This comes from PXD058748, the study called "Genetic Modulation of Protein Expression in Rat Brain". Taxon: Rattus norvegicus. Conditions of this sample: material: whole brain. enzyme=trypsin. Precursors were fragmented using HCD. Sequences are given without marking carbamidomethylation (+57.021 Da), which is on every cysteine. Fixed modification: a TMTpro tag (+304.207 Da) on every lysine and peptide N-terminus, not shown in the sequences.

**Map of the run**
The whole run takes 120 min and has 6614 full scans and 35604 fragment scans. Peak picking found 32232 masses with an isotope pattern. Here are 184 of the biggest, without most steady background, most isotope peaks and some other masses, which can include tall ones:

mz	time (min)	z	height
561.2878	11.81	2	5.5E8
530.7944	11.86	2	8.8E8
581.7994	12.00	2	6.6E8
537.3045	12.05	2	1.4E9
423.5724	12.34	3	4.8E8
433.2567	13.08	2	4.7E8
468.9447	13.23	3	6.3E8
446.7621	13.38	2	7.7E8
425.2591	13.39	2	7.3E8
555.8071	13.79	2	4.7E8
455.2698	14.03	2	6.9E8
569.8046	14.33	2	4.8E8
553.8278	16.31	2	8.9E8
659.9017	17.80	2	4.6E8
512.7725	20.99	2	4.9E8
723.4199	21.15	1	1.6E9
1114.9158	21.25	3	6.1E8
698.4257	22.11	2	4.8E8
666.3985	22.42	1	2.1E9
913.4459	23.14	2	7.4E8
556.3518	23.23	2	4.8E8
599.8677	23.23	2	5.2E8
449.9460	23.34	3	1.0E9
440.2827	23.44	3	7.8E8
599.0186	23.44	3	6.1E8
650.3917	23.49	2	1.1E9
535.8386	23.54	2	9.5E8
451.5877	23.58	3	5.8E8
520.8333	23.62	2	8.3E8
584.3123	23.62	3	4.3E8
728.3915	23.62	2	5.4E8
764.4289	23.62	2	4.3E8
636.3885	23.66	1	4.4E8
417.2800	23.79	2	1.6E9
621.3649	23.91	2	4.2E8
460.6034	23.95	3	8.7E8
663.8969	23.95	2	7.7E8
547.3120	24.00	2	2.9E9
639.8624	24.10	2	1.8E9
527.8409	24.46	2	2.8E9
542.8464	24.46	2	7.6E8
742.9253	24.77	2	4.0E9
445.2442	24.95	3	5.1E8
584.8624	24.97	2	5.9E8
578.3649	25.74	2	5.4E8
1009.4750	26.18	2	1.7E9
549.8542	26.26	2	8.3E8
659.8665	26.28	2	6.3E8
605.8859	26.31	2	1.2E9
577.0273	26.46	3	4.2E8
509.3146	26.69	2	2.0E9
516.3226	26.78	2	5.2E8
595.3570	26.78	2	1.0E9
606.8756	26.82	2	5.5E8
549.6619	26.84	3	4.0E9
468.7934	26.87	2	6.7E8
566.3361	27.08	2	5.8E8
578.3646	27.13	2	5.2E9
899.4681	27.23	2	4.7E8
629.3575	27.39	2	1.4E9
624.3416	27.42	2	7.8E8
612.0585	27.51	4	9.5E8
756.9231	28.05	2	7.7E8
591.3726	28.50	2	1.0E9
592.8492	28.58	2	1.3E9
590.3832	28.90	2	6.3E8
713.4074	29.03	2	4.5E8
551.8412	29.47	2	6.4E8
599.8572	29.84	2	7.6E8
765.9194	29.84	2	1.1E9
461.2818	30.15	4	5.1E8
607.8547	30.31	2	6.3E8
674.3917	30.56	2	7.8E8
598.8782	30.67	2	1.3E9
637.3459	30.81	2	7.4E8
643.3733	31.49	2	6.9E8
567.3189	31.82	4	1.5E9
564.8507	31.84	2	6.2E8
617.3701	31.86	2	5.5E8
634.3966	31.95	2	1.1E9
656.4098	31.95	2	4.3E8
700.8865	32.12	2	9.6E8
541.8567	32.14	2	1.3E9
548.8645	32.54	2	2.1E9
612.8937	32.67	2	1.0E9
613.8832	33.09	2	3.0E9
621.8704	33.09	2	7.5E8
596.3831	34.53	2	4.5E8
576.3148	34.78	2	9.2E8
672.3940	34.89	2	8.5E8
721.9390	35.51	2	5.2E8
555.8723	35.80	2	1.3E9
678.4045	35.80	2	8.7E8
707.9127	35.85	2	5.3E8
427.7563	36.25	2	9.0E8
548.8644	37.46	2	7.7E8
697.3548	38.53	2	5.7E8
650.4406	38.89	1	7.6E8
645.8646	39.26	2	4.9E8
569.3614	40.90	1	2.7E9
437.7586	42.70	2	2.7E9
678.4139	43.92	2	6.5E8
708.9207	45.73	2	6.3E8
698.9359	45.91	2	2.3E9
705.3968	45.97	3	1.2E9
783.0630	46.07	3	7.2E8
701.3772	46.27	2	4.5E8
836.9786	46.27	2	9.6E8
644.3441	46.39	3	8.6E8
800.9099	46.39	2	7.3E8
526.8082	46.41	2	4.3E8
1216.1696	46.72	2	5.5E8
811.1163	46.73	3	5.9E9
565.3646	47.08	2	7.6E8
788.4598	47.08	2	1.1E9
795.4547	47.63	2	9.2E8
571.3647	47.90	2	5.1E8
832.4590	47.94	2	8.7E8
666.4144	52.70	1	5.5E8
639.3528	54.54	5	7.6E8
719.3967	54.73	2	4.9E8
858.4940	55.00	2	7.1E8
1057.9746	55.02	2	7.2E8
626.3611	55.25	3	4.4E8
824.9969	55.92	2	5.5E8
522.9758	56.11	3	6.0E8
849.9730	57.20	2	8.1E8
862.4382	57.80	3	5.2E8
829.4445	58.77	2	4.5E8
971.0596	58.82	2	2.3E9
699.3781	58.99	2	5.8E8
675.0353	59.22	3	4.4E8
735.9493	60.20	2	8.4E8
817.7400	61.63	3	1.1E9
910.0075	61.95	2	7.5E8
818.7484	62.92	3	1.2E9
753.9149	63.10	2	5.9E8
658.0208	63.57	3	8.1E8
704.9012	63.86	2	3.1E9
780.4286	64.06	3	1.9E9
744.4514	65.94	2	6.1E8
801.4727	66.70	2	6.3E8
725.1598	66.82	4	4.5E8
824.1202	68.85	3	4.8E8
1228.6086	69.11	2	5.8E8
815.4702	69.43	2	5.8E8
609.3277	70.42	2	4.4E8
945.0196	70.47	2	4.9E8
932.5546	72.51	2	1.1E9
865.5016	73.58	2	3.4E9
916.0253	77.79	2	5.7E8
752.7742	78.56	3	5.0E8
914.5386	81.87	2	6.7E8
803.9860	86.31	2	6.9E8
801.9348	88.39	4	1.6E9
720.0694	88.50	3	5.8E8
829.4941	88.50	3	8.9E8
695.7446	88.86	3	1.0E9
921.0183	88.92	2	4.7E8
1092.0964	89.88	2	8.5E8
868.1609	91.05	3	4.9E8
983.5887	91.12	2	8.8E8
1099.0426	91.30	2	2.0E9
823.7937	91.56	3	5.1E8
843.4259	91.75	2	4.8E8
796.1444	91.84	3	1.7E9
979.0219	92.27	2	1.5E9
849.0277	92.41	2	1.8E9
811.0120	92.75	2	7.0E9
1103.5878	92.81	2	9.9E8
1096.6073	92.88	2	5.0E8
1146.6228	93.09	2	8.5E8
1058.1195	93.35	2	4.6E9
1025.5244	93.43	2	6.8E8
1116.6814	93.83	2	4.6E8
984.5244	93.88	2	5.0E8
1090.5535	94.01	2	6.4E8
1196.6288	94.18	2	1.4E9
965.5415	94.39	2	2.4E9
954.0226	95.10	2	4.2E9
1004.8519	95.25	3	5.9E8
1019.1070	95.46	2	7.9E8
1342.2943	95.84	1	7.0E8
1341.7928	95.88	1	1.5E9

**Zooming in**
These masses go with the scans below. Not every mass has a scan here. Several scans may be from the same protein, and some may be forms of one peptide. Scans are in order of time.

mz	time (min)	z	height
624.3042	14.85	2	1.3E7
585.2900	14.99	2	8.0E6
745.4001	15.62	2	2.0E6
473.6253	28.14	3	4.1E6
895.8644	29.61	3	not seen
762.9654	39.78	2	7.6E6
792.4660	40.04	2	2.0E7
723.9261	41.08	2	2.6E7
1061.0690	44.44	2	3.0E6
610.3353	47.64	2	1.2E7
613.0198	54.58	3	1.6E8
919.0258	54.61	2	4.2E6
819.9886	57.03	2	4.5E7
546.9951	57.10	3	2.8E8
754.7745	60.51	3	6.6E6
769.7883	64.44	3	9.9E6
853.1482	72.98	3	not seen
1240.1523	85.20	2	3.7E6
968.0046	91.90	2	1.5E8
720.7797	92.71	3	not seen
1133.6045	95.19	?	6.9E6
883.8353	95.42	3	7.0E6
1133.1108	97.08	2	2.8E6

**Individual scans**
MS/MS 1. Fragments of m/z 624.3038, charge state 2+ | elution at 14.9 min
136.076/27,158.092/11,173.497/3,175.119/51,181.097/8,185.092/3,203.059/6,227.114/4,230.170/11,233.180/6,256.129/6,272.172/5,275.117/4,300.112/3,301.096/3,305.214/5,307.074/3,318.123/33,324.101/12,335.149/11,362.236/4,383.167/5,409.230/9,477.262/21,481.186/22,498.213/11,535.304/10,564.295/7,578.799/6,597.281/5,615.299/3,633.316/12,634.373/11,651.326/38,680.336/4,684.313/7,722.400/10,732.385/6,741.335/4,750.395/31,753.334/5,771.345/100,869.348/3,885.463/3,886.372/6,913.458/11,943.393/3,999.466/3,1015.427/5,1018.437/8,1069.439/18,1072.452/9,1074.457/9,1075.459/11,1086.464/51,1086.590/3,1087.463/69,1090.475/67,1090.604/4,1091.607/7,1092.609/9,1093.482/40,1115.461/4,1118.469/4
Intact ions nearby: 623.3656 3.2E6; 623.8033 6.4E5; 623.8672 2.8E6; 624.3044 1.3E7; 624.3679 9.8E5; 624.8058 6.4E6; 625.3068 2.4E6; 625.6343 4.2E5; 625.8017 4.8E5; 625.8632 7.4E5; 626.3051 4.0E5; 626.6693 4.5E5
Fragment annotation: y1 = 175.119 | y2 = 335.149 | y3 = 498.213 | y4 = 597.281 | y5 = 684.313 | y6 = 771.345 | y7 = 886.372 | b1 = 362.236 | b2 = 477.262 | b3 = 564.295 | b4 = 651.326 | b5 = 750.395 | b6 = 913.458 | y1-NH3 = 158.092 | y2-NH3 = 318.123 | y3-NH3 = 481.186 | y6-H2O = 753.334 | y7-NH3 = 869.348 | b4-H2O = 633.316 | b5-H2O = 732.385 | a5 = 722.400 | a6 = 885.463 | precursor-H2O++ = 615.299 | internal-YC = 324.101 | imm(Y) = 136.076 | intact tag = 305.214
Candidate peptides:
1. GDSSVYCR, probability 99%
Source protein: Complement component receptor 1-like protein (Cr1l, Q63135)

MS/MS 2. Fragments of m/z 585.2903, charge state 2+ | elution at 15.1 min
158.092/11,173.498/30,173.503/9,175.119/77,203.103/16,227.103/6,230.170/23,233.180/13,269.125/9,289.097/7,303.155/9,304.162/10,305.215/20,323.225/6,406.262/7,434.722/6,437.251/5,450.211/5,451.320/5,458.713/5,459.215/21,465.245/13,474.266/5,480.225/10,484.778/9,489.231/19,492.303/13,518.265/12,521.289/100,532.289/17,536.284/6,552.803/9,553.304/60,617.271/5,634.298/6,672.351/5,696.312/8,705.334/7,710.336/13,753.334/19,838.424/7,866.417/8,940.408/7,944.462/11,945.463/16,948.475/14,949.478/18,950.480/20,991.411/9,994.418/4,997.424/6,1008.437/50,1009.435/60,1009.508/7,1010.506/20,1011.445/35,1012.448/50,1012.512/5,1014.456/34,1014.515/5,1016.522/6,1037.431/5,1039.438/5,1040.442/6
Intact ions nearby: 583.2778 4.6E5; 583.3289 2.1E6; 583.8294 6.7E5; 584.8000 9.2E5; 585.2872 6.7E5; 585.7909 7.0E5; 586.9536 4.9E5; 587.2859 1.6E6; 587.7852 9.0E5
Fragment annotation: y1 = 175.119 | y2 = 304.162 | y4 = 474.266 | y5 = 634.298 | y6 = 705.334 | b1 = 465.245 | b2 = 536.284 | b3 = 696.312 | b4 = 753.334 | b5 = 866.417 | y1-NH3 = 158.092 | y5-NH3 = 617.271 | a1 = 437.251 | a5 = 838.424 | intact tag = 305.215
Candidate peptides:
1. CACGIER, probability 98%
Source protein: Contactin associated protein 2 (Cntnap2, A0A8I6GH02)

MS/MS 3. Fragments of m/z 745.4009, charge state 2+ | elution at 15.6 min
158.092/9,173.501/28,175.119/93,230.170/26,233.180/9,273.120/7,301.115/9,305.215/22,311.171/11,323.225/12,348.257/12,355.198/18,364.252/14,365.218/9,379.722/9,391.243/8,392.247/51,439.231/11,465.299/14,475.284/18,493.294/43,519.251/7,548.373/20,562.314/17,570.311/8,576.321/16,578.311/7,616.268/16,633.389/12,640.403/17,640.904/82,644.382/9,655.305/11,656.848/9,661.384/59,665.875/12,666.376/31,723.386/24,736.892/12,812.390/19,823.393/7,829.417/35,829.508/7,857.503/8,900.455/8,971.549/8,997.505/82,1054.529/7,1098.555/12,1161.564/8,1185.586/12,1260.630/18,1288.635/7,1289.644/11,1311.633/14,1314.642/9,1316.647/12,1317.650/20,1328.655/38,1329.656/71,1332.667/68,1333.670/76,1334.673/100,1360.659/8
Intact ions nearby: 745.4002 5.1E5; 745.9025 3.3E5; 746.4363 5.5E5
Fragment annotation: y1 = 175.119 | y4 = 519.251 | y7 = 829.417 | y8 = 900.455 | y9 = 997.505 | y10 = 1098.555 | b1 = 392.247 | b2 = 493.294 | b4 = 661.384 | b6 = 857.503 | b7 = 971.549 | y1-NH3 = 158.092 | y2-NH3 = 273.120 | y5-NH3 = 616.268 | y7-NH3 = 812.390 | b2-H2O = 475.284 | a1 = 364.252 | a2 = 465.299 | a4 = 633.389 | a6 = 829.508 | precursor-NH3++ = 736.892 | internal-PVN = 311.171 | internal-PAPV = 365.218 | internal-PVNQ = 439.231 | internal-PVNQTD = 655.305 | intact tag = 305.215
Candidate peptides:
1. STPAPVNQTDR, probability 99%
Source protein: Neuron navigator 1 (Nav1, D4A5I4)

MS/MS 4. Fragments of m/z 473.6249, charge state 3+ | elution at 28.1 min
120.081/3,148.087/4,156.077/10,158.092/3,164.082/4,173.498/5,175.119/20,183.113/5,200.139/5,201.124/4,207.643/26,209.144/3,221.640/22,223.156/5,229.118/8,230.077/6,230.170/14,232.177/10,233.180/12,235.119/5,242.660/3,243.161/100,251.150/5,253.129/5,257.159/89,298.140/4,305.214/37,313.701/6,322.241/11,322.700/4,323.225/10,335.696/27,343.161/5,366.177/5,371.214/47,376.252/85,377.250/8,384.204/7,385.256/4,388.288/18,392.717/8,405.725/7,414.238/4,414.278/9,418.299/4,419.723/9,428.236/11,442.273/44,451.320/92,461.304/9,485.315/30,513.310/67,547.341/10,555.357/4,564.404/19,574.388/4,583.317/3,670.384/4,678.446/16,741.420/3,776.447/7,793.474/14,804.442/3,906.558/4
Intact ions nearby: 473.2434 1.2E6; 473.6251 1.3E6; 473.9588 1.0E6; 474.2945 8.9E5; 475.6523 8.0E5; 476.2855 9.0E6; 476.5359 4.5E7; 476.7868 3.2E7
Fragment annotation: y1 = 451.320 | y2 = 564.404 | y3 = 678.446 | y4 = 793.474 | y5 = 906.558 | b1 = 376.252 | b2 = 513.310 | b2++ = 257.159 | b3++ = 313.701 | b4 = 741.420 | b4++ = 371.214 | b5++ = 428.236 | y4-NH3 = 776.447 | b5-NH3++ = 419.723 | a2 = 485.315 | internal-LD-CO = 201.124 | internal-HL-CO = 223.156 | internal-LD = 229.118 | internal-DN = 230.077 | internal-HL = 251.150 | internal-LDN = 343.161 | internal-HLD = 366.177 | intact tag = 305.214
Candidate peptides:
1. AHLDNLK, probability 99%
Source protein: Zinc finger protein 513 (Znf513, Q5FWU5)

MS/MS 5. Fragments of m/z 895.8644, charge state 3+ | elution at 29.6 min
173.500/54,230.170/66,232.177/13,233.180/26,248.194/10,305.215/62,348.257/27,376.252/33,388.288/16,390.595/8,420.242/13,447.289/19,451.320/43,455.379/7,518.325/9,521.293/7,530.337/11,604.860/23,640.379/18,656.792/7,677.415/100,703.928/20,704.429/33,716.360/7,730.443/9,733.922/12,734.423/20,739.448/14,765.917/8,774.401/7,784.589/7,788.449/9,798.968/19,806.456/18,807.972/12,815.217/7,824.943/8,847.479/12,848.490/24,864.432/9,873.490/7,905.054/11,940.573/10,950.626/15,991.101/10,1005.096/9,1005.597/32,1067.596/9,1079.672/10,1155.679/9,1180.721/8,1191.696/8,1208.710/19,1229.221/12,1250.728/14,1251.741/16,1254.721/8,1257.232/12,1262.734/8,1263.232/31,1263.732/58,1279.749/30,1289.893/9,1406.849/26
Fragment annotation: y1 = 451.320 | y3 = 677.415 | y4 = 806.456 | y7 = 1406.849 | y7++ = 703.928 | y8++ = 739.448 | y13++ = 1155.679 | b1 = 376.252 | b2 = 447.289 | b3 = 518.325 | b4 = 950.626 | b5 = 1079.672 | b6 = 1208.710 | b6++ = 604.860 | b7 = 1279.749 | b7++ = 640.379 | b9++ = 905.054 | b10++ = 940.573 | b11++ = 1005.096 | y4-H2O = 788.449 | y8-H2O++ = 730.443 | b6-NH3 = 1191.696 | b7-NH3 = 1262.734 | a1 = 348.257 | a6 = 1180.721 | internal-AAKE = 704.429 | intact tag = 305.215
Candidate peptides:
1. AAAKEEAPKAEPEK, probability 99%
Source protein: Brain acid soluble protein 1 (Basp1, Q05175)

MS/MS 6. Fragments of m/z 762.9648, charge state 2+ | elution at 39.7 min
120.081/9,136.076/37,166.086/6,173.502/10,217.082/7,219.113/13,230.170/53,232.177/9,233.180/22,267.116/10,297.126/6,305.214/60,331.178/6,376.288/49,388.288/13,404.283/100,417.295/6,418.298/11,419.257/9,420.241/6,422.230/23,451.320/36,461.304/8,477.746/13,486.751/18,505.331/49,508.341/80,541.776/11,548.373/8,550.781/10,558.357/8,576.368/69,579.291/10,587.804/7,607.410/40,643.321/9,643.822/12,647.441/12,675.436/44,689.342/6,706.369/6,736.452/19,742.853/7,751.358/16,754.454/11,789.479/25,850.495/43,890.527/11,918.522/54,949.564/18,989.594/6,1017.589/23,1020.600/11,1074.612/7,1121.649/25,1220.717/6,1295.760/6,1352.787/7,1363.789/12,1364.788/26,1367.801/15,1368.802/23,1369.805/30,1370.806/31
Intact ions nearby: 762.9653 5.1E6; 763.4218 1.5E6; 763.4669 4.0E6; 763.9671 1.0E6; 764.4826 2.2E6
Fragment annotation: y1 = 451.320 | y2 = 508.341 | y3 = 607.410 | y4 = 736.452 | y5 = 850.495 | y6 = 949.564 | y7 = 1020.600 | y8 = 1121.649 | b1 = 404.283 | b2 = 505.331 | b3 = 576.368 | b4 = 675.436 | b5 = 789.479 | b6 = 918.522 | b7 = 1017.589 | b8 = 1074.612 | b3-H2O = 558.357 | a1 = 376.288 | a3 = 548.373 | a4 = 647.441 | a6 = 890.527 | a7 = 989.594 | precursor-NH3++ = 754.454 | intact tag = 305.214
Candidate peptides:
1. VTAVNEVGK, probability 99%
Source protein: Neural cell adhesion molecule L1-like protein (Chl1, M0RC17)

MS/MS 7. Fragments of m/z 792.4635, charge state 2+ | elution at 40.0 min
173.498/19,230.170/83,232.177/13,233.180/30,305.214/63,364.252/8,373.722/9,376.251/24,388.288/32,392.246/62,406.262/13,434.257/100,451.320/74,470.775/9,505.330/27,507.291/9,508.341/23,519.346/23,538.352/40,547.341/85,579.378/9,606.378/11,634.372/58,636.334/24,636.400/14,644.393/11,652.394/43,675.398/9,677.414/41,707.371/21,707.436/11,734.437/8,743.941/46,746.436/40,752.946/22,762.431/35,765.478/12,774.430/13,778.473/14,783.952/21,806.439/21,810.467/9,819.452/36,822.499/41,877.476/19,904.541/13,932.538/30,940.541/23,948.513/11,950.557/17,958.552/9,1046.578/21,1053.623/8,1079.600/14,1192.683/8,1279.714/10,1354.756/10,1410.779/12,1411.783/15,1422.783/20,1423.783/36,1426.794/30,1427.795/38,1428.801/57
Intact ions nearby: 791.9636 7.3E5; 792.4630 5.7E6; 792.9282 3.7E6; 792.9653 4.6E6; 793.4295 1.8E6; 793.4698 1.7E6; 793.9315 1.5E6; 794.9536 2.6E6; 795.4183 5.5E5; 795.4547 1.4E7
Fragment annotation: y1 = 451.320 | y2 = 538.352 | y3 = 652.394 | y4 = 765.478 | y5 = 822.499 | y6 = 950.557 | y7 = 1079.600 | y8 = 1192.683 | b1 = 392.246 | b2 = 505.330 | b3 = 634.372 | b4 = 762.431 | b5 = 819.452 | b6 = 932.538 | b7 = 1046.578 | a1 = 364.252 | a3 = 606.378 | a4 = 734.437 | a6 = 904.541 | precursor-NH3++ = 783.952 | intact tag = 305.214
Candidate peptides:
1. SLEQGLNSK, probability 99%
Source protein: Pleckstrin homology domain-containing family D member 1 (Plekhd1, B1WBU8)

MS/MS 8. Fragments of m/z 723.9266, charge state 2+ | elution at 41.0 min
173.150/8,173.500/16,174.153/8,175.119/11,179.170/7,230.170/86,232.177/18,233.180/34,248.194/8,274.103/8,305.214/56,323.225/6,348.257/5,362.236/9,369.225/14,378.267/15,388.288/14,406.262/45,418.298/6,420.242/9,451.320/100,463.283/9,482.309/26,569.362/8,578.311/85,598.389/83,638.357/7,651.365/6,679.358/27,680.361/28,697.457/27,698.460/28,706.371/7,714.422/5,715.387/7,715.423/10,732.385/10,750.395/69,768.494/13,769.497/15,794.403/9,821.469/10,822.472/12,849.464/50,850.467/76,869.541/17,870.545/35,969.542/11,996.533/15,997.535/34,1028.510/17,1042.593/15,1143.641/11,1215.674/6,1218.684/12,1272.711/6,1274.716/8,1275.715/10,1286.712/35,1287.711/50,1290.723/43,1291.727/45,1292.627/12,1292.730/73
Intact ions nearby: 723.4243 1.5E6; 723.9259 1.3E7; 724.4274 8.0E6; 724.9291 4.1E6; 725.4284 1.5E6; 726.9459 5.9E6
Fragment annotation: y1 = 451.320 | y2 = 598.389 | y3 = 697.457 | y4 = 768.494 | y5 = 869.541 | b1 = 406.262 | b2 = 463.283 | b3 = 578.311 | b4 = 679.358 | b5 = 750.395 | b6 = 849.464 | b7 = 996.533 | b5-H2O = 732.385 | a1 = 378.267 | a4 = 651.365 | a6 = 821.469 | internal-GDT = 274.103 | intact tag = 305.214
Candidate peptides:
1. TGDTAVFK, probability 99%
Source protein: Acyl-CoA synthetase family member 3 (Acsf3, D3ZUX7)

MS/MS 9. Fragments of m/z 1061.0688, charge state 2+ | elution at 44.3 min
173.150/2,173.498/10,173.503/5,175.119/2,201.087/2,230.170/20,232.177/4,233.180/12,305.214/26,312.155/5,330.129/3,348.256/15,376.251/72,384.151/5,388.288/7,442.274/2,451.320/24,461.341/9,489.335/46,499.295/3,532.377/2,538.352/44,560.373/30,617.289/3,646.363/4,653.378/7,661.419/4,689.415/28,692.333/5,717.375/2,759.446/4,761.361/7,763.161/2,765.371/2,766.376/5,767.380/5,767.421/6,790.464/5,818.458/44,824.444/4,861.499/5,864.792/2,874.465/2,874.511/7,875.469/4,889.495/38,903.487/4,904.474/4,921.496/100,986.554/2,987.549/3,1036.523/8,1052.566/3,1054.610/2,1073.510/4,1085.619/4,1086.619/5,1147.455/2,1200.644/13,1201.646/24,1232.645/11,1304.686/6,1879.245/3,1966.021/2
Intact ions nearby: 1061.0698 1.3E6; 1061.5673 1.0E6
Fragment annotation: y1 = 451.320 | y2 = 538.352 | y3 = 653.378 | y4 = 767.421 | y5 = 824.444 | y6 = 921.496 | y7 = 1036.523 | y9 = 1232.645 | b1 = 376.251 | b2 = 489.335 | b3 = 560.373 | b4 = 689.415 | b5 = 818.458 | b6 = 889.495 | b7 = 986.554 | b8 = 1085.619 | b9 = 1200.644 | y6-H2O = 903.487 | y6-NH3 = 904.474 | a1 = 348.256 | a2 = 461.341 | a3 = 532.377 | a4 = 661.419 | a5 = 790.464 | a6 = 861.499 | internal-AE = 201.087 | internal-PVD = 312.155 | internal-AEE = 330.129 | internal-DPGN = 384.151 | intact tag = 305.214 | b7 isotope = 987.549
Candidate peptides:
1. AIAEEAPVDPGNDSK, probability 99%
Source protein: Zinc finger CCCH-type with G patch domain-containing protein (Zgpat, Q5PPF5)

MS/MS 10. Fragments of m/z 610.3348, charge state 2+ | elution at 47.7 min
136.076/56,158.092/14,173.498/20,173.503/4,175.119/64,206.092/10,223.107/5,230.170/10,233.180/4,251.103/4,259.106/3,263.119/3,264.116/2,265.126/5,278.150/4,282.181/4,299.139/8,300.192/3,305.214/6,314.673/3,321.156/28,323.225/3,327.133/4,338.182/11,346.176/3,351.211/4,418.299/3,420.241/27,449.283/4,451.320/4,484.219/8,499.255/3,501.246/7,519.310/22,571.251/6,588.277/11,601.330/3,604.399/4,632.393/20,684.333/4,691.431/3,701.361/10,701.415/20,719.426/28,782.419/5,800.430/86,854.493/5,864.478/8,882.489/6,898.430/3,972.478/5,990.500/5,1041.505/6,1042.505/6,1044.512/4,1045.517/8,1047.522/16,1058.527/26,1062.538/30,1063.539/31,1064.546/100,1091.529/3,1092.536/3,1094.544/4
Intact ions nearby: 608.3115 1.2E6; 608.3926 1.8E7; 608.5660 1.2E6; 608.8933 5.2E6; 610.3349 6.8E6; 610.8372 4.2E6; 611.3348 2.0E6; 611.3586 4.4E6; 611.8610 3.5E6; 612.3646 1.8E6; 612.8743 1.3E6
Fragment annotation: y1 = 175.119 | y2 = 338.182 | y3 = 501.246 | y4 = 588.277 | y5 = 701.361 | y6 = 800.430 | b1 = 420.241 | b2 = 519.310 | b3 = 632.393 | b4 = 719.426 | b5 = 882.489 | y1-NH3 = 158.092 | y2-NH3 = 321.156 | y3-NH3 = 484.219 | y4-NH3 = 571.251 | y5-NH3 = 684.333 | y6-H2O = 782.419 | b4-H2O = 701.415 | b5-H2O = 864.478 | a3 = 604.399 | a4 = 691.431 | a5 = 854.493 | precursor-H2O++ = 601.330 | internal-SY-CO = 223.107 | internal-SY = 251.103 | internal-VLS-H2O = 282.181 | internal-YY-CO = 299.139 | internal-VLS = 300.192 | internal-YY = 327.133 | imm(Y) = 136.076 | intact tag = 305.214
Candidate peptides:
1. DVLSYYR, probability 99%
Source protein: Inositol 1,4,5-trisphosphate-gated calcium channel ITPR1 (Itpr1, P29994)

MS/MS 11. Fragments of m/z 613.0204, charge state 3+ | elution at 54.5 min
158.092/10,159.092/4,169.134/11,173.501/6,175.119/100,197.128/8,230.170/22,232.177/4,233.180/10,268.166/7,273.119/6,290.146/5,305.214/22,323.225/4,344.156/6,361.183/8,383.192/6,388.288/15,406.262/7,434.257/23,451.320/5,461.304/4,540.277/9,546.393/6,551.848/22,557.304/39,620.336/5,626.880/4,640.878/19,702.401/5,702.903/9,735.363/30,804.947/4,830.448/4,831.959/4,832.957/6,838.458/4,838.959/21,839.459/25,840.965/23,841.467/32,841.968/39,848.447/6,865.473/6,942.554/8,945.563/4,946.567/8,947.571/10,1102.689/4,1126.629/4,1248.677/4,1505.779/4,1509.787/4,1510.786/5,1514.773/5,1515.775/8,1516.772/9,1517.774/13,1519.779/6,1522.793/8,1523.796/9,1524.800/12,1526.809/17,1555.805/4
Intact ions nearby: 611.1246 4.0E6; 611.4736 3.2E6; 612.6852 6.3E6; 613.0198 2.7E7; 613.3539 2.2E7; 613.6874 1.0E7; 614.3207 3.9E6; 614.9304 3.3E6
Fragment annotation: y1 = 175.119 | y2 = 290.146 | y3 = 361.183 | y5 = 557.304 | y7 = 1102.689 | y7++ = 551.848 | y9++ = 702.401 | b1 = 434.257 | b2 = 620.336 | b3 = 735.363 | b4 = 848.447 | b5++ = 640.878 | y1-NH3 = 158.092 | y2-NH3 = 273.119 | y3-NH3 = 344.156 | y5-NH3 = 540.277 | a1 = 406.262 | internal-PV-CO = 169.134 | internal-PV = 197.128 | internal-PVA = 268.166 | internal-PVAD = 383.192 | internal-LK = 546.393 | imm(W) = 159.092 | intact tag = 305.214
Candidate peptides:
1. EWDLKPVADR, probability 99%
Source protein: Delta-1-pyrroline-5-carboxylate dehydrogenase, mitochondrial (Aldh4a1, P0C2X9)

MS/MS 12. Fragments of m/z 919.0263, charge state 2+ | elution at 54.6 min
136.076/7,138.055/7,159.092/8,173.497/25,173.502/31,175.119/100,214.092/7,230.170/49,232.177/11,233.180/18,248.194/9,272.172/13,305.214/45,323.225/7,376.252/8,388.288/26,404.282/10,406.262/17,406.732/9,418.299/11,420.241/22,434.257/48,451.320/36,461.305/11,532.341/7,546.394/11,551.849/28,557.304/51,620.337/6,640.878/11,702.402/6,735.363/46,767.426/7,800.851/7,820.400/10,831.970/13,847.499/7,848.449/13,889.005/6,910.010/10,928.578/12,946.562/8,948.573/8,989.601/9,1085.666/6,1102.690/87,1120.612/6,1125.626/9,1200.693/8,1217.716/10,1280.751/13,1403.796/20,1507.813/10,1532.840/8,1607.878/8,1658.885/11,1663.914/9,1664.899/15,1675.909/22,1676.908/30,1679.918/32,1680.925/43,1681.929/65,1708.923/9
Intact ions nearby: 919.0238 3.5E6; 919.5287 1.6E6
The same neutral mass as scan 11, in a different charge state and at about the same time. The peaks in common include that scan's b3, b4, b5++, y1, y5, y7, y7++ and y9++.
Fragment annotation: y1 = 175.119 | y5 = 557.304 | y6 = 989.601 | y7 = 1102.690 | y7++ = 551.849 | y8 = 1217.716 | y9 = 1403.796 | y9++ = 702.402 | b1 = 434.257 | b2 = 620.337 | b3 = 735.363 | b4 = 848.449 | b5 = 1280.751 | b5++ = 640.878 | b9++ = 831.970 | y7-NH3 = 1085.666 | y8-NH3 = 1200.693 | a1 = 406.262 | internal-LK = 546.394 | internal-WDLK = 847.499 | imm(W) = 159.092 | intact tag = 305.214
Candidate peptides:
1. EWDLKPVADR, probability 99%
Source protein: Delta-1-pyrroline-5-carboxylate dehydrogenase, mitochondrial (Aldh4a1, P0C2X9)

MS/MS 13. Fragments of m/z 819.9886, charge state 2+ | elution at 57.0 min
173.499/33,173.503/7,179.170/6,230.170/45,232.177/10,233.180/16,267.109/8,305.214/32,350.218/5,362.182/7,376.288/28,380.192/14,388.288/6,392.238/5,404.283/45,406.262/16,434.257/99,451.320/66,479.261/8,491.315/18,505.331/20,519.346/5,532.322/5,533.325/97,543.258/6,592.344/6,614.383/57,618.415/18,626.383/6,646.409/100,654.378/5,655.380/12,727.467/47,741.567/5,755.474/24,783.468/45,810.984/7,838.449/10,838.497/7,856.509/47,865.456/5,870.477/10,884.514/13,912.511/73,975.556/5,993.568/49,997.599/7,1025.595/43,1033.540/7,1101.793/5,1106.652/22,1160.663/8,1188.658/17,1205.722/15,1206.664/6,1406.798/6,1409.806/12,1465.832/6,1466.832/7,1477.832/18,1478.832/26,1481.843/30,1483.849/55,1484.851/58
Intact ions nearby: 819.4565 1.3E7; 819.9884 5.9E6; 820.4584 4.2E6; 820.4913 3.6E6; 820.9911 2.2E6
Fragment annotation: y1 = 451.320 | y2 = 614.383 | y3 = 727.467 | y4 = 856.509 | y5 = 993.568 | y6 = 1106.652 | y7 = 1205.722 | b1 = 434.257 | b2 = 533.325 | b3 = 646.409 | b4 = 783.468 | b4++ = 392.238 | b5 = 912.511 | b6 = 1025.595 | b7 = 1188.658 | y4-H2O = 838.497 | y5-H2O = 975.556 | a1 = 406.262 | a2 = 505.331 | a3 = 618.415 | a4 = 755.474 | a5 = 884.514 | a6 = 997.599 | a7 = 1160.663 | precursor-H2O++ = 810.984 | internal-HE = 267.109 | internal-VLH = 350.218 | internal-LHE-H2O = 362.182 | internal-LHE = 380.192 | internal-VLHE = 479.261 | internal-HELY = 543.258 | intact tag = 305.214
Candidate peptides:
1. EVLHELYK, probability 99%
Source protein: V-type proton ATPase subunit C 1 (Atp6v1c1, Q5FVI6)

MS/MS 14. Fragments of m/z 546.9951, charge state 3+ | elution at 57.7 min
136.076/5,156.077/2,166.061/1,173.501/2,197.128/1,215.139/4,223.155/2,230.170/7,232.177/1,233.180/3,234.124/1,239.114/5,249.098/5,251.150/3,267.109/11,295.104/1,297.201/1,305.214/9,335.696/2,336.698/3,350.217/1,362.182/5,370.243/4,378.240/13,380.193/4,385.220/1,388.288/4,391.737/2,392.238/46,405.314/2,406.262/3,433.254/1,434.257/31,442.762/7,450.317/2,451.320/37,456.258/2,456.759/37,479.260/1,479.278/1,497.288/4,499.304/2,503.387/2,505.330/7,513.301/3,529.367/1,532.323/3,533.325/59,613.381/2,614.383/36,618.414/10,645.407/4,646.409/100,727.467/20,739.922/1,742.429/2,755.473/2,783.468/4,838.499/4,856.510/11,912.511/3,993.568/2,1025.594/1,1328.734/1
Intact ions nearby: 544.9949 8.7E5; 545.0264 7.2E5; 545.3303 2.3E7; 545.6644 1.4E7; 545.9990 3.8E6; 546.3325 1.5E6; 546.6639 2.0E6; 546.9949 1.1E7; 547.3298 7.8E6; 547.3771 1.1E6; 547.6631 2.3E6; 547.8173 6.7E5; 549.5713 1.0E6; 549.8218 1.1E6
The same neutral mass as scan 13, in a different charge state. Shared peaks include scan 13's b4++, b5, b6, y1, y2, y3, y4 and y5.
Fragment annotation: y1 = 451.320 | y2 = 614.383 | y3 = 727.467 | y4 = 856.510 | y5 = 993.568 | y5++ = 497.288 | b1 = 434.257 | b2 = 533.325 | b3 = 646.409 | b4 = 783.468 | b4++ = 392.238 | b5 = 912.511 | b5++ = 456.759 | b6 = 1025.594 | b6++ = 513.301 | y4-H2O = 838.499 | a1 = 406.262 | a2 = 505.330 | a3 = 618.414 | a4 = 755.473 | internal-LH-CO = 223.155 | internal-HE-CO = 239.114 | internal-HE-H2O = 249.098 | internal-LH = 251.150 | internal-HE = 267.109 | internal-VLH = 350.217 | internal-LHE-H2O = 362.182 | internal-LHE = 380.193 | internal-VLHE = 479.260 | imm(Y) = 136.076 | intact tag = 305.214
Candidate peptides:
1. EVLHELYK, probability 99%
Source protein: V-type proton ATPase subunit C 1 (Atp6v1c1, Q5FVI6)

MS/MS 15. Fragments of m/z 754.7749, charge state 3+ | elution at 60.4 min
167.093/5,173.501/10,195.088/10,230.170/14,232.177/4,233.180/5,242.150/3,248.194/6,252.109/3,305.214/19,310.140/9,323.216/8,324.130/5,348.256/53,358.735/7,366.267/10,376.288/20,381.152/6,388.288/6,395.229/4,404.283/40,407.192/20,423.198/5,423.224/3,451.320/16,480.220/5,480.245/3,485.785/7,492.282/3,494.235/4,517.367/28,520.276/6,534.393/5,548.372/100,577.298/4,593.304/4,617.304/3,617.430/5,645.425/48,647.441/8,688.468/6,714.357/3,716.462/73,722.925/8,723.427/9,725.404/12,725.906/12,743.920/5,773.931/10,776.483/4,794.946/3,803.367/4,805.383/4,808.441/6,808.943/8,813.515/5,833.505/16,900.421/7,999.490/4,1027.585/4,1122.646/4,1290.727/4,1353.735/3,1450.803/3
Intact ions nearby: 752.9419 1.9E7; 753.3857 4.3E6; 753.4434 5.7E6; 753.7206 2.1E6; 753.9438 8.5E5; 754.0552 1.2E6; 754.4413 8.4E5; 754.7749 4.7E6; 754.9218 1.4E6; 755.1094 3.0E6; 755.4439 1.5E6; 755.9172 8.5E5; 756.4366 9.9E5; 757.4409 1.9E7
Fragment annotation: y1 = 451.320 | y2 = 548.372 | y3 = 647.441 | y4 = 776.483 | y5 = 833.505 | y6++ = 485.785 | y7 = 1027.585 | y11++ = 725.404 | y12++ = 773.931 | b1 = 404.283 | b2 = 517.367 | b3 = 645.425 | b4 = 716.462 | b5 = 813.515 | b8 = 1122.646 | b12++ = 743.920 | b13++ = 808.441 | a1 = 376.288 | a3 = 617.430 | a4 = 688.468 | internal-GH-CO = 167.093 | internal-GH = 195.088 | internal-LQ = 242.150 | internal-GHG = 252.109 | internal-PPD = 310.140 | internal-HGE = 324.130 | internal-GHGE = 381.152 | internal-PPPD = 407.192 | internal-DIGH = 423.198 | internal-PPDI = 423.224 | internal-PPDIG = 480.245 | internal-PPPDI = 520.276 | internal-PPPDIG = 577.298 | internal-PPDIGH = 617.304 | intact tag = 305.214 | y11++ isotope = 725.906 | b13++ isotope = 808.943
Candidate peptides:
1. VLQAPPPDIGHGEVPK, probability 99%
Source protein: Remodeling and spacing factor 1 (Rsf1, D3ZGQ8)

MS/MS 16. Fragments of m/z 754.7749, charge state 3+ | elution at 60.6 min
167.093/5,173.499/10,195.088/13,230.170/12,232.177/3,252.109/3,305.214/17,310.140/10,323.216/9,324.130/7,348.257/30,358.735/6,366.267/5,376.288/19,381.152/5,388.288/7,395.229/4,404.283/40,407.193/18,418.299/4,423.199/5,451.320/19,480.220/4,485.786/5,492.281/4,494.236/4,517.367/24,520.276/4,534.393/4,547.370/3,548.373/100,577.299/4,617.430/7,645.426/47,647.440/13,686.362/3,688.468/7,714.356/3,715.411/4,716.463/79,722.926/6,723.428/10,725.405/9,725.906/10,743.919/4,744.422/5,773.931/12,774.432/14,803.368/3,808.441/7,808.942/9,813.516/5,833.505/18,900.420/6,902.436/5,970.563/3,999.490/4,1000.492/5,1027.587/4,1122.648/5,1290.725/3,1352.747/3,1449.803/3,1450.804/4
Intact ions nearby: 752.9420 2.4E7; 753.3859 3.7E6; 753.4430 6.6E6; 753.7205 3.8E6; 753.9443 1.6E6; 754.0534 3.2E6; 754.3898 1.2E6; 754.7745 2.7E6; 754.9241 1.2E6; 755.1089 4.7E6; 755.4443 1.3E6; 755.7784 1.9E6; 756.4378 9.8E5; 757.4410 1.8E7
Same precursor as scan 15 and at about the same time. The peaks in common include that scan's y1, y2, y3, y5, y6++, y7, y11++ and y12++.
Fragment annotation: y1 = 451.320 | y2 = 548.373 | y3 = 647.440 | y5 = 833.505 | y6 = 970.563 | y6++ = 485.786 | y7 = 1027.587 | y10 = 1352.747 | y11 = 1449.803 | y11++ = 725.405 | y12++ = 773.931 | b1 = 404.283 | b2 = 517.367 | b3 = 645.426 | b4 = 716.463 | b5 = 813.516 | b8 = 1122.648 | b11++ = 715.411 | b12++ = 743.919 | b13++ = 808.441 | a1 = 376.288 | a3 = 617.430 | a4 = 688.468 | internal-GH-CO = 167.093 | internal-GH = 195.088 | internal-GHG = 252.109 | internal-PPD = 310.140 | internal-HGE = 324.130 | internal-GHGE = 381.152 | internal-PPPD = 407.193 | internal-DIGH = 423.199 | internal-PPPDI = 520.276 | internal-PPPDIG = 577.299 | intact tag = 305.214 | y11++ isotope = 725.906 | b12++ isotope = 744.422 | y12++ isotope = 774.432 | b13++ isotope = 808.942 | y11 isotope = 1450.804
Candidate peptides:
1. VLQAPPPDIGHGEVPK, probability 99%
Source protein: Remodeling and spacing factor 1 (Rsf1, D3ZGQ8)

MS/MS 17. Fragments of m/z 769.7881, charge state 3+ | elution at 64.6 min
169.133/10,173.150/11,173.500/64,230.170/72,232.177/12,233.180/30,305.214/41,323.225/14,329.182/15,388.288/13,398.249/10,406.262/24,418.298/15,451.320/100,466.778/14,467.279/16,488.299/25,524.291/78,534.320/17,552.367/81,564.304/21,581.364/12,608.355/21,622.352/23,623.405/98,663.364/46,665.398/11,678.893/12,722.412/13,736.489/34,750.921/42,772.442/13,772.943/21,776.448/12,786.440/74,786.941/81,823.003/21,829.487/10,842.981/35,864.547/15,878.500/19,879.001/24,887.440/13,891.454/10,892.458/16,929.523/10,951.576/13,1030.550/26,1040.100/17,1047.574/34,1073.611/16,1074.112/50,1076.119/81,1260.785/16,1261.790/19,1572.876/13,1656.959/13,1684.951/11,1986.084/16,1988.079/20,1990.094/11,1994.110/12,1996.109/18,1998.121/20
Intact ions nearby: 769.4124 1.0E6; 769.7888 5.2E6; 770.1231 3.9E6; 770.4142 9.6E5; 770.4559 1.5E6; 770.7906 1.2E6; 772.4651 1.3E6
Fragment annotation: y1 = 451.320 | y2 = 552.367 | y3 = 623.405 | y4 = 736.489 | y6 = 864.547 | y7 = 951.576 | y10 = 1260.785 | y13++ = 823.003 | b1 = 406.262 | b2 = 534.320 | b3 = 663.364 | b4 = 776.448 | b5++ = 466.778 | b6 = 1047.574 | b6++ = 524.291 | b8++ = 622.352 | b9++ = 678.893 | b10++ = 722.412 | b11++ = 750.921 | b12++ = 786.440 | b13 = 1684.951 | b13++ = 842.981 | b14++ = 878.500 | b6-NH3 = 1030.550 | b7-NH3++ = 564.304 | a13 = 1656.959 | internal-LSGA = 329.182 | intact tag = 305.214 | b5++ isotope = 467.279 | b12++ isotope = 786.941 | b14++ isotope = 879.001 | y10 isotope = 1261.790
Candidate peptides:
1. TQELRDPVLSGAIATK, probability 99%
Source protein: Choline/ethanolamine kinase (Chkb, O54783)

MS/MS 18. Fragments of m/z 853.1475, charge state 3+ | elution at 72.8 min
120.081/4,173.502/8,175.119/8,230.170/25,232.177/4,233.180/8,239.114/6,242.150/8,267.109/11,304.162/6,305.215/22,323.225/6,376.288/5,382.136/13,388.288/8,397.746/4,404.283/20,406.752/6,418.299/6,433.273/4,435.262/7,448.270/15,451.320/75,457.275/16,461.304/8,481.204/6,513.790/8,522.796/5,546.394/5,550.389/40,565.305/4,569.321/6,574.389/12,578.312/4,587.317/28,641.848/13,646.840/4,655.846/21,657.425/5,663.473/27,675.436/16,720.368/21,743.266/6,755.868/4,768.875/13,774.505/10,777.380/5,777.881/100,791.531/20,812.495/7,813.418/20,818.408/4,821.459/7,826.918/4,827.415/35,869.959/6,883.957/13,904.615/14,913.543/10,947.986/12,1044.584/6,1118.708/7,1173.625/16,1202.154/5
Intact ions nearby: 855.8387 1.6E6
Fragment annotation: y1 = 451.320 | y2 = 550.389 | y3 = 663.473 | y4 = 791.531 | y5 = 904.615 | y7 = 1118.708 | b1 = 404.283 | b2 = 461.304 | b3 = 574.389 | b4 = 675.436 | b5 = 812.495 | b5++ = 406.752 | b6 = 913.543 | b6++ = 457.275 | b7 = 1044.584 | b7++ = 522.796 | b8 = 1173.625 | b8++ = 587.317 | b9++ = 655.846 | b10++ = 720.368 | b11++ = 777.881 | b12++ = 827.415 | b13++ = 883.957 | b14++ = 947.986 | y4-NH3 = 774.505 | b4-H2O = 657.425 | b5-H2O++ = 397.746 | b6-H2O++ = 448.270 | b7-H2O++ = 513.790 | b8-H2O++ = 578.312 | b9-H2O++ = 646.840 | b11-H2O++ = 768.875 | b12-H2O++ = 818.408 | a1 = 376.288 | a3 = 546.394 | internal-TH = 239.114 | internal-IQ = 242.150 | internal-EH = 267.109 | internal-HED = 382.136 | internal-HEDV = 481.204 | intact tag = 305.215
Candidate peptides:
1. VGLTHTMEHEDVIQIVK, probability 99%
Source protein: Developmentally-regulated GTP-binding protein 2 (Drg2, A6HF46)

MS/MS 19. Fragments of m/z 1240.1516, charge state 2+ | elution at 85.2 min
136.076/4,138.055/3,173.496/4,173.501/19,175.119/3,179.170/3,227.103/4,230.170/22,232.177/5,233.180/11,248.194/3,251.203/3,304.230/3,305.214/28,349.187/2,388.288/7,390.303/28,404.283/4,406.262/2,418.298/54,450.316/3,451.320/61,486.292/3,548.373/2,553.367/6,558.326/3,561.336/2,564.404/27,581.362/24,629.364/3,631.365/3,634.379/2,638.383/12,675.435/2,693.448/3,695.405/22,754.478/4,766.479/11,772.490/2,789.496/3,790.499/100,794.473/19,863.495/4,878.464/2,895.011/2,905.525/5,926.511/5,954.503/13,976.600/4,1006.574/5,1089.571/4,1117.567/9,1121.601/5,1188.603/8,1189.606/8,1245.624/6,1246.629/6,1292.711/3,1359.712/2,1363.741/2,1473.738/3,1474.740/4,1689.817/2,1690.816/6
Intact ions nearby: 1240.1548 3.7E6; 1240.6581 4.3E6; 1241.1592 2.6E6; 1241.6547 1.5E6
Fragment annotation: y1 = 451.320 | y2 = 564.404 | y3 = 693.448 | y4 = 790.499 | y5 = 905.525 | y6 = 1006.574 | y7 = 1121.601 | b1 = 418.298 | b2 = 581.362 | b3 = 638.383 | b4 = 695.405 | b5 = 794.473 | b6 = 954.503 | b7 = 1117.567 | b8 = 1188.603 | b9 = 1245.624 | b11 = 1473.738 | b13 = 1689.817 | y3-H2O = 675.435 | y4-H2O = 772.490 | a1 = 390.303 | a2 = 553.367 | a5 = 766.479 | a6 = 926.511 | a7 = 1089.571 | internal-PE = 227.103 | imm(Y) = 136.076 | intact tag = 305.214 | b8 isotope = 1189.606 | b9 isotope = 1246.629 | b11 isotope = 1474.740
Candidate peptides:
1. LYGGVCYAGIDTDPELK, probability 99%
Source protein: Cytoplasmic polyadenylation element binding protein 4 (Cpeb4, A0A0G2K3Y6)

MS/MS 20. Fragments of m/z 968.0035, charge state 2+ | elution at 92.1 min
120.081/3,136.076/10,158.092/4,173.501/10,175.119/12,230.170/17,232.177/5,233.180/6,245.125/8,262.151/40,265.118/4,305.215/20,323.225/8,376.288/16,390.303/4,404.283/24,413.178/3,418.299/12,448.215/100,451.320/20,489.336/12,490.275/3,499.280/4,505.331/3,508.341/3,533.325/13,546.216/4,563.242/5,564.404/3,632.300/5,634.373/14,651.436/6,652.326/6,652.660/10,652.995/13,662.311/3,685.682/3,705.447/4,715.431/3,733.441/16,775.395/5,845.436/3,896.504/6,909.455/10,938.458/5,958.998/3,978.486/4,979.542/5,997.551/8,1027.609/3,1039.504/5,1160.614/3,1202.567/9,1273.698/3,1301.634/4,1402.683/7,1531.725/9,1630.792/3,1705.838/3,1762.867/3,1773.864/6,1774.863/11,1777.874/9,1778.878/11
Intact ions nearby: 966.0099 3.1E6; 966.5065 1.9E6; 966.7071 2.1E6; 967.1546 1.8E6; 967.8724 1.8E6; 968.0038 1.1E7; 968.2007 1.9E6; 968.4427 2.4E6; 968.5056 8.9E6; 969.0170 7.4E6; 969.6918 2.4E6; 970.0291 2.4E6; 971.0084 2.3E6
Fragment annotation: y1 = 175.119 | y2 = 262.151 | y4 = 448.215 | y5 = 563.242 | y6 = 662.311 | y7 = 775.395 | y8 = 938.458 | y9 = 1039.504 | y10 = 1202.567 | y11 = 1301.634 | y12 = 1402.683 | y13 = 1531.725 | b1 = 404.283 | b2 = 533.325 | b3 = 634.373 | b4 = 733.441 | b5 = 896.504 | b6 = 997.551 | b7 = 1160.614 | b8 = 1273.698 | y1-NH3 = 158.092 | y2-NH3 = 245.125 | y5-NH3 = 546.216 | b4-H2O = 715.431 | b6-H2O = 979.542 | a1 = 376.288 | a2 = 505.331 | a4 = 705.447 | precursor-H2O++ = 958.998 | internal-YT = 265.118 | imm(Y) = 136.076 | intact tag = 305.215
Candidate peptides:
1. VETVYTYLVDGESR, probability 99%
Source protein: cGMP-dependent 3',5'-cyclic phosphodiesterase (Pde2a, Q01062)

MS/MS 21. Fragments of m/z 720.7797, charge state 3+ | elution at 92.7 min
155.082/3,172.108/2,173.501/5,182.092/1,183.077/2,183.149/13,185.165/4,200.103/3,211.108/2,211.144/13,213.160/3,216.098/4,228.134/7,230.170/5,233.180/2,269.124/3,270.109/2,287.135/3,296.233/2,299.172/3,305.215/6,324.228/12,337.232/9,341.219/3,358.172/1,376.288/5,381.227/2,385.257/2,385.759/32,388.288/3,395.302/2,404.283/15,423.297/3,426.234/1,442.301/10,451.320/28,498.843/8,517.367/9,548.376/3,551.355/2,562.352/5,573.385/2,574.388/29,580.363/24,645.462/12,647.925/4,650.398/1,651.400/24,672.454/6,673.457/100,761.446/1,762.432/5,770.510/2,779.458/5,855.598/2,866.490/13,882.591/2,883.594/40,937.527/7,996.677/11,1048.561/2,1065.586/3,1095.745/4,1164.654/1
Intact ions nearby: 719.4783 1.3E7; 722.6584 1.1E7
Fragment annotation: y1 = 451.320 | y2 = 580.363 | y3 = 651.400 | y4 = 779.458 | y5 = 866.490 | y6 = 937.527 | y7 = 1065.586 | y8 = 1164.654 | b1 = 404.283 | b2 = 517.367 | b3 = 574.388 | b4 = 673.457 | b5 = 770.510 | b6 = 883.594 | b7 = 996.677 | b8 = 1095.745 | y2-H2O = 562.352 | y4-H2O = 761.446 | y4-NH3 = 762.432 | y4-H2O++ = 381.227 | y7-NH3 = 1048.561 | a1 = 376.288 | a4 = 645.462 | a6 = 855.598 | internal-QA-CO = 172.108 | internal-PI-CO = 183.149 | internal-IV-CO = 185.165 | internal-QA = 200.103 | internal-PI = 211.144 | internal-IV = 213.160 | internal-SQ = 216.098 | internal-VQ = 228.134 | internal-QAS-H2O = 269.124 | internal-QAS = 287.135 | internal-VQA = 299.172 | internal-PII = 324.228 | internal-IVQ = 341.219 | internal-ASQA = 358.172 | internal-VPII = 423.297 | internal-PIIVQ = 551.355 | intact tag = 305.215
Candidate peptides:
1. VLGVPIIVQASQAEK, probability 99%
Source protein: RNA-binding protein 39 (Rbm39, Q5BJP4)

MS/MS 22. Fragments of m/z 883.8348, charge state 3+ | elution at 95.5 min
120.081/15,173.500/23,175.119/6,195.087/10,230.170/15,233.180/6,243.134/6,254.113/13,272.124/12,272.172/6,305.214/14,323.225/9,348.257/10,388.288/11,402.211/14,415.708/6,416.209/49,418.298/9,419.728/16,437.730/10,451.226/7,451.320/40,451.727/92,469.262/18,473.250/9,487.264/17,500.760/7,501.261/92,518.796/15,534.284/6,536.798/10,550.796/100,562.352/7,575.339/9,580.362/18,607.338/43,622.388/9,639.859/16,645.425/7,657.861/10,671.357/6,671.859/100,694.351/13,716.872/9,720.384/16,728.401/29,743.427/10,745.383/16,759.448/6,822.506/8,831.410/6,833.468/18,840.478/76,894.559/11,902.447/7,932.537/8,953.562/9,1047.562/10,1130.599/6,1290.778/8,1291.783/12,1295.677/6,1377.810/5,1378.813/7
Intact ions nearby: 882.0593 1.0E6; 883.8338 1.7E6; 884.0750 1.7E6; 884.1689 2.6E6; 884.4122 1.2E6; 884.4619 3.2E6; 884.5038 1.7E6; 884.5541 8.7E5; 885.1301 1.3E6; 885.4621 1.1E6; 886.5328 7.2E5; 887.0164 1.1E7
Fragment annotation: y1 = 451.320 | y2 = 580.362 | y3 = 743.427 | y4 = 840.478 | y5 = 953.562 | b4 = 694.351 | b5 = 831.410 | b5++ = 416.209 | b6 = 902.447 | b6++ = 451.727 | b7++ = 501.261 | b8++ = 550.796 | b9++ = 607.338 | b10++ = 671.859 | b11++ = 728.401 | y2-H2O = 562.352 | internal-LE = 243.134 | intact tag = 305.214
Candidate peptides:
1. NM(+15.99)GAHAVVLELLQIPYEK, probability 99%
Source protein: Inositol 1,4,5-trisphosphate-gated calcium channel ITPR1 (Itpr1, P29994)

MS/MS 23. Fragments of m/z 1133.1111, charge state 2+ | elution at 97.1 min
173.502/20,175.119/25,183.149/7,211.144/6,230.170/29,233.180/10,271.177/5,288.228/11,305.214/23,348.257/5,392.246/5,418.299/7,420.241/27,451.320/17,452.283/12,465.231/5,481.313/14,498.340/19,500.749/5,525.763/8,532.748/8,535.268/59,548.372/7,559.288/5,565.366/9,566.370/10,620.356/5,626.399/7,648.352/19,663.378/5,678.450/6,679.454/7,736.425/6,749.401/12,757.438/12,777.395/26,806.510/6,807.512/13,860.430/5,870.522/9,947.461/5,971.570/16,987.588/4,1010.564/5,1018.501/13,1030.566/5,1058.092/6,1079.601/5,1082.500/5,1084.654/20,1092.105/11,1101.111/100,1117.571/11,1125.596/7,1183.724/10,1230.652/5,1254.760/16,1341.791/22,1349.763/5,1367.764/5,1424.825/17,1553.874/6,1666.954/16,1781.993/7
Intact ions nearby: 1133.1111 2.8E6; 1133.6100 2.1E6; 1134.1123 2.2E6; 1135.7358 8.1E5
Fragment annotation: y1 = 175.119 | y4 = 498.340 | y5 = 626.399 | y6 = 757.438 | y7 = 870.522 | y8 = 971.570 | y9 = 1084.654 | y10 = 1183.724 | y11 = 1254.760 | y12 = 1341.791 | b1 = 420.241 | b2 = 535.268 | b3 = 648.352 | b4 = 777.395 | b7 = 1082.500 | y2-NH3 = 271.177 | y4-NH3 = 481.313 | y13-CH4SO = 1424.825 | y14-CH4SO = 1553.874 | y15-CH4SO = 1666.954 | y16-CH4SO = 1781.993 | b5-CH4SO = 860.430 | b6-CH4SO = 947.461 | b7-CH4SO = 1018.501 | b8-CH4SO = 1117.571 | b9-CH4SO = 1230.652 | a1 = 392.246 | a3 = 620.356 | a4 = 749.401 | precursor-CH4SO++ = 1101.111 | internal-QPIL = 452.283 | intact tag = 305.214
Candidate peptides:
1. DDLEM(+15.99)SAVITIMQPILR, probability 99%
Source protein: Inositol 1,4,5-trisphosphate-gated calcium channel ITPR1 (Itpr1, P29994)

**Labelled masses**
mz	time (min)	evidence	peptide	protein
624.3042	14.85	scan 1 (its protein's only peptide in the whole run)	GDSSVYCR	Cr1l (rests on one peptide)
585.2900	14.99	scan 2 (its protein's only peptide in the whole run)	CACGIER	Cntnap2 (rests on one peptide)
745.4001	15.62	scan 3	STPAPVNQTDR	Nav1
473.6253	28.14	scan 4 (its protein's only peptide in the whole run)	AHLDNLK	Znf513 (rests on one peptide)
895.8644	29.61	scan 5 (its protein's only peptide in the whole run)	AAAKEEAPKAEPEK	Basp1 (rests on one peptide)
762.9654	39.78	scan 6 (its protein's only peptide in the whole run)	VTAVNEVGK	Chl1 (rests on one peptide)
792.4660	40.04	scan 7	SLEQGLNSK	Plekhd1
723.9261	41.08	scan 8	TGDTAVFK	Acsf3
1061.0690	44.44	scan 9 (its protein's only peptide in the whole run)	AIAEEAPVDPGNDSK	Zgpat (rests on one peptide)
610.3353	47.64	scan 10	DVLSYYR	Itpr1
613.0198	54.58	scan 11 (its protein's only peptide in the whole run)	EWDLKPVADR	Aldh4a1 (rests on one peptide)
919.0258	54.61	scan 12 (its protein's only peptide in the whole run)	EWDLKPVADR	Aldh4a1 (rests on one peptide)
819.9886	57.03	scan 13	EVLHELYK	Atp6v1c1
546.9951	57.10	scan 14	EVLHELYK	Atp6v1c1
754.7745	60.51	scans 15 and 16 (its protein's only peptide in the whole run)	VLQAPPPDIGHGEVPK	Rsf1 (rests on one peptide)
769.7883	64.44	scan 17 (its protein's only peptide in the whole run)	TQELRDPVLSGAIATK	Chkb (rests on one peptide)
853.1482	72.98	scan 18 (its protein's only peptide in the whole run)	VGLTHTMEHEDVIQIVK	Drg2 (rests on one peptide)
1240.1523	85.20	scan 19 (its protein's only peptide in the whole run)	LYGGVCYAGIDTDPELK	Cpeb4 (rests on one peptide)
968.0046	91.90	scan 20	VETVYTYLVDGESR	Pde2a
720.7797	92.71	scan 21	VLGVPIIVQASQAEK	Rbm39
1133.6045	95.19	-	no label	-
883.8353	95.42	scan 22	NM(+15.99)GAHAVVLELLQIPYEK	Itpr1
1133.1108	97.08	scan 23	DDLEM(+15.99)SAVITIMQPILR	Itpr1

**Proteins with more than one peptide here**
- Scans 10, 22 and 23: 3 peptides of Inositol 1,4,5-trisphosphate-gated calcium channel ITPR1 (Itpr1, P29994). These scans cover residues 728-734, 1207-1224 and 1955-1971 of its 2750 residues.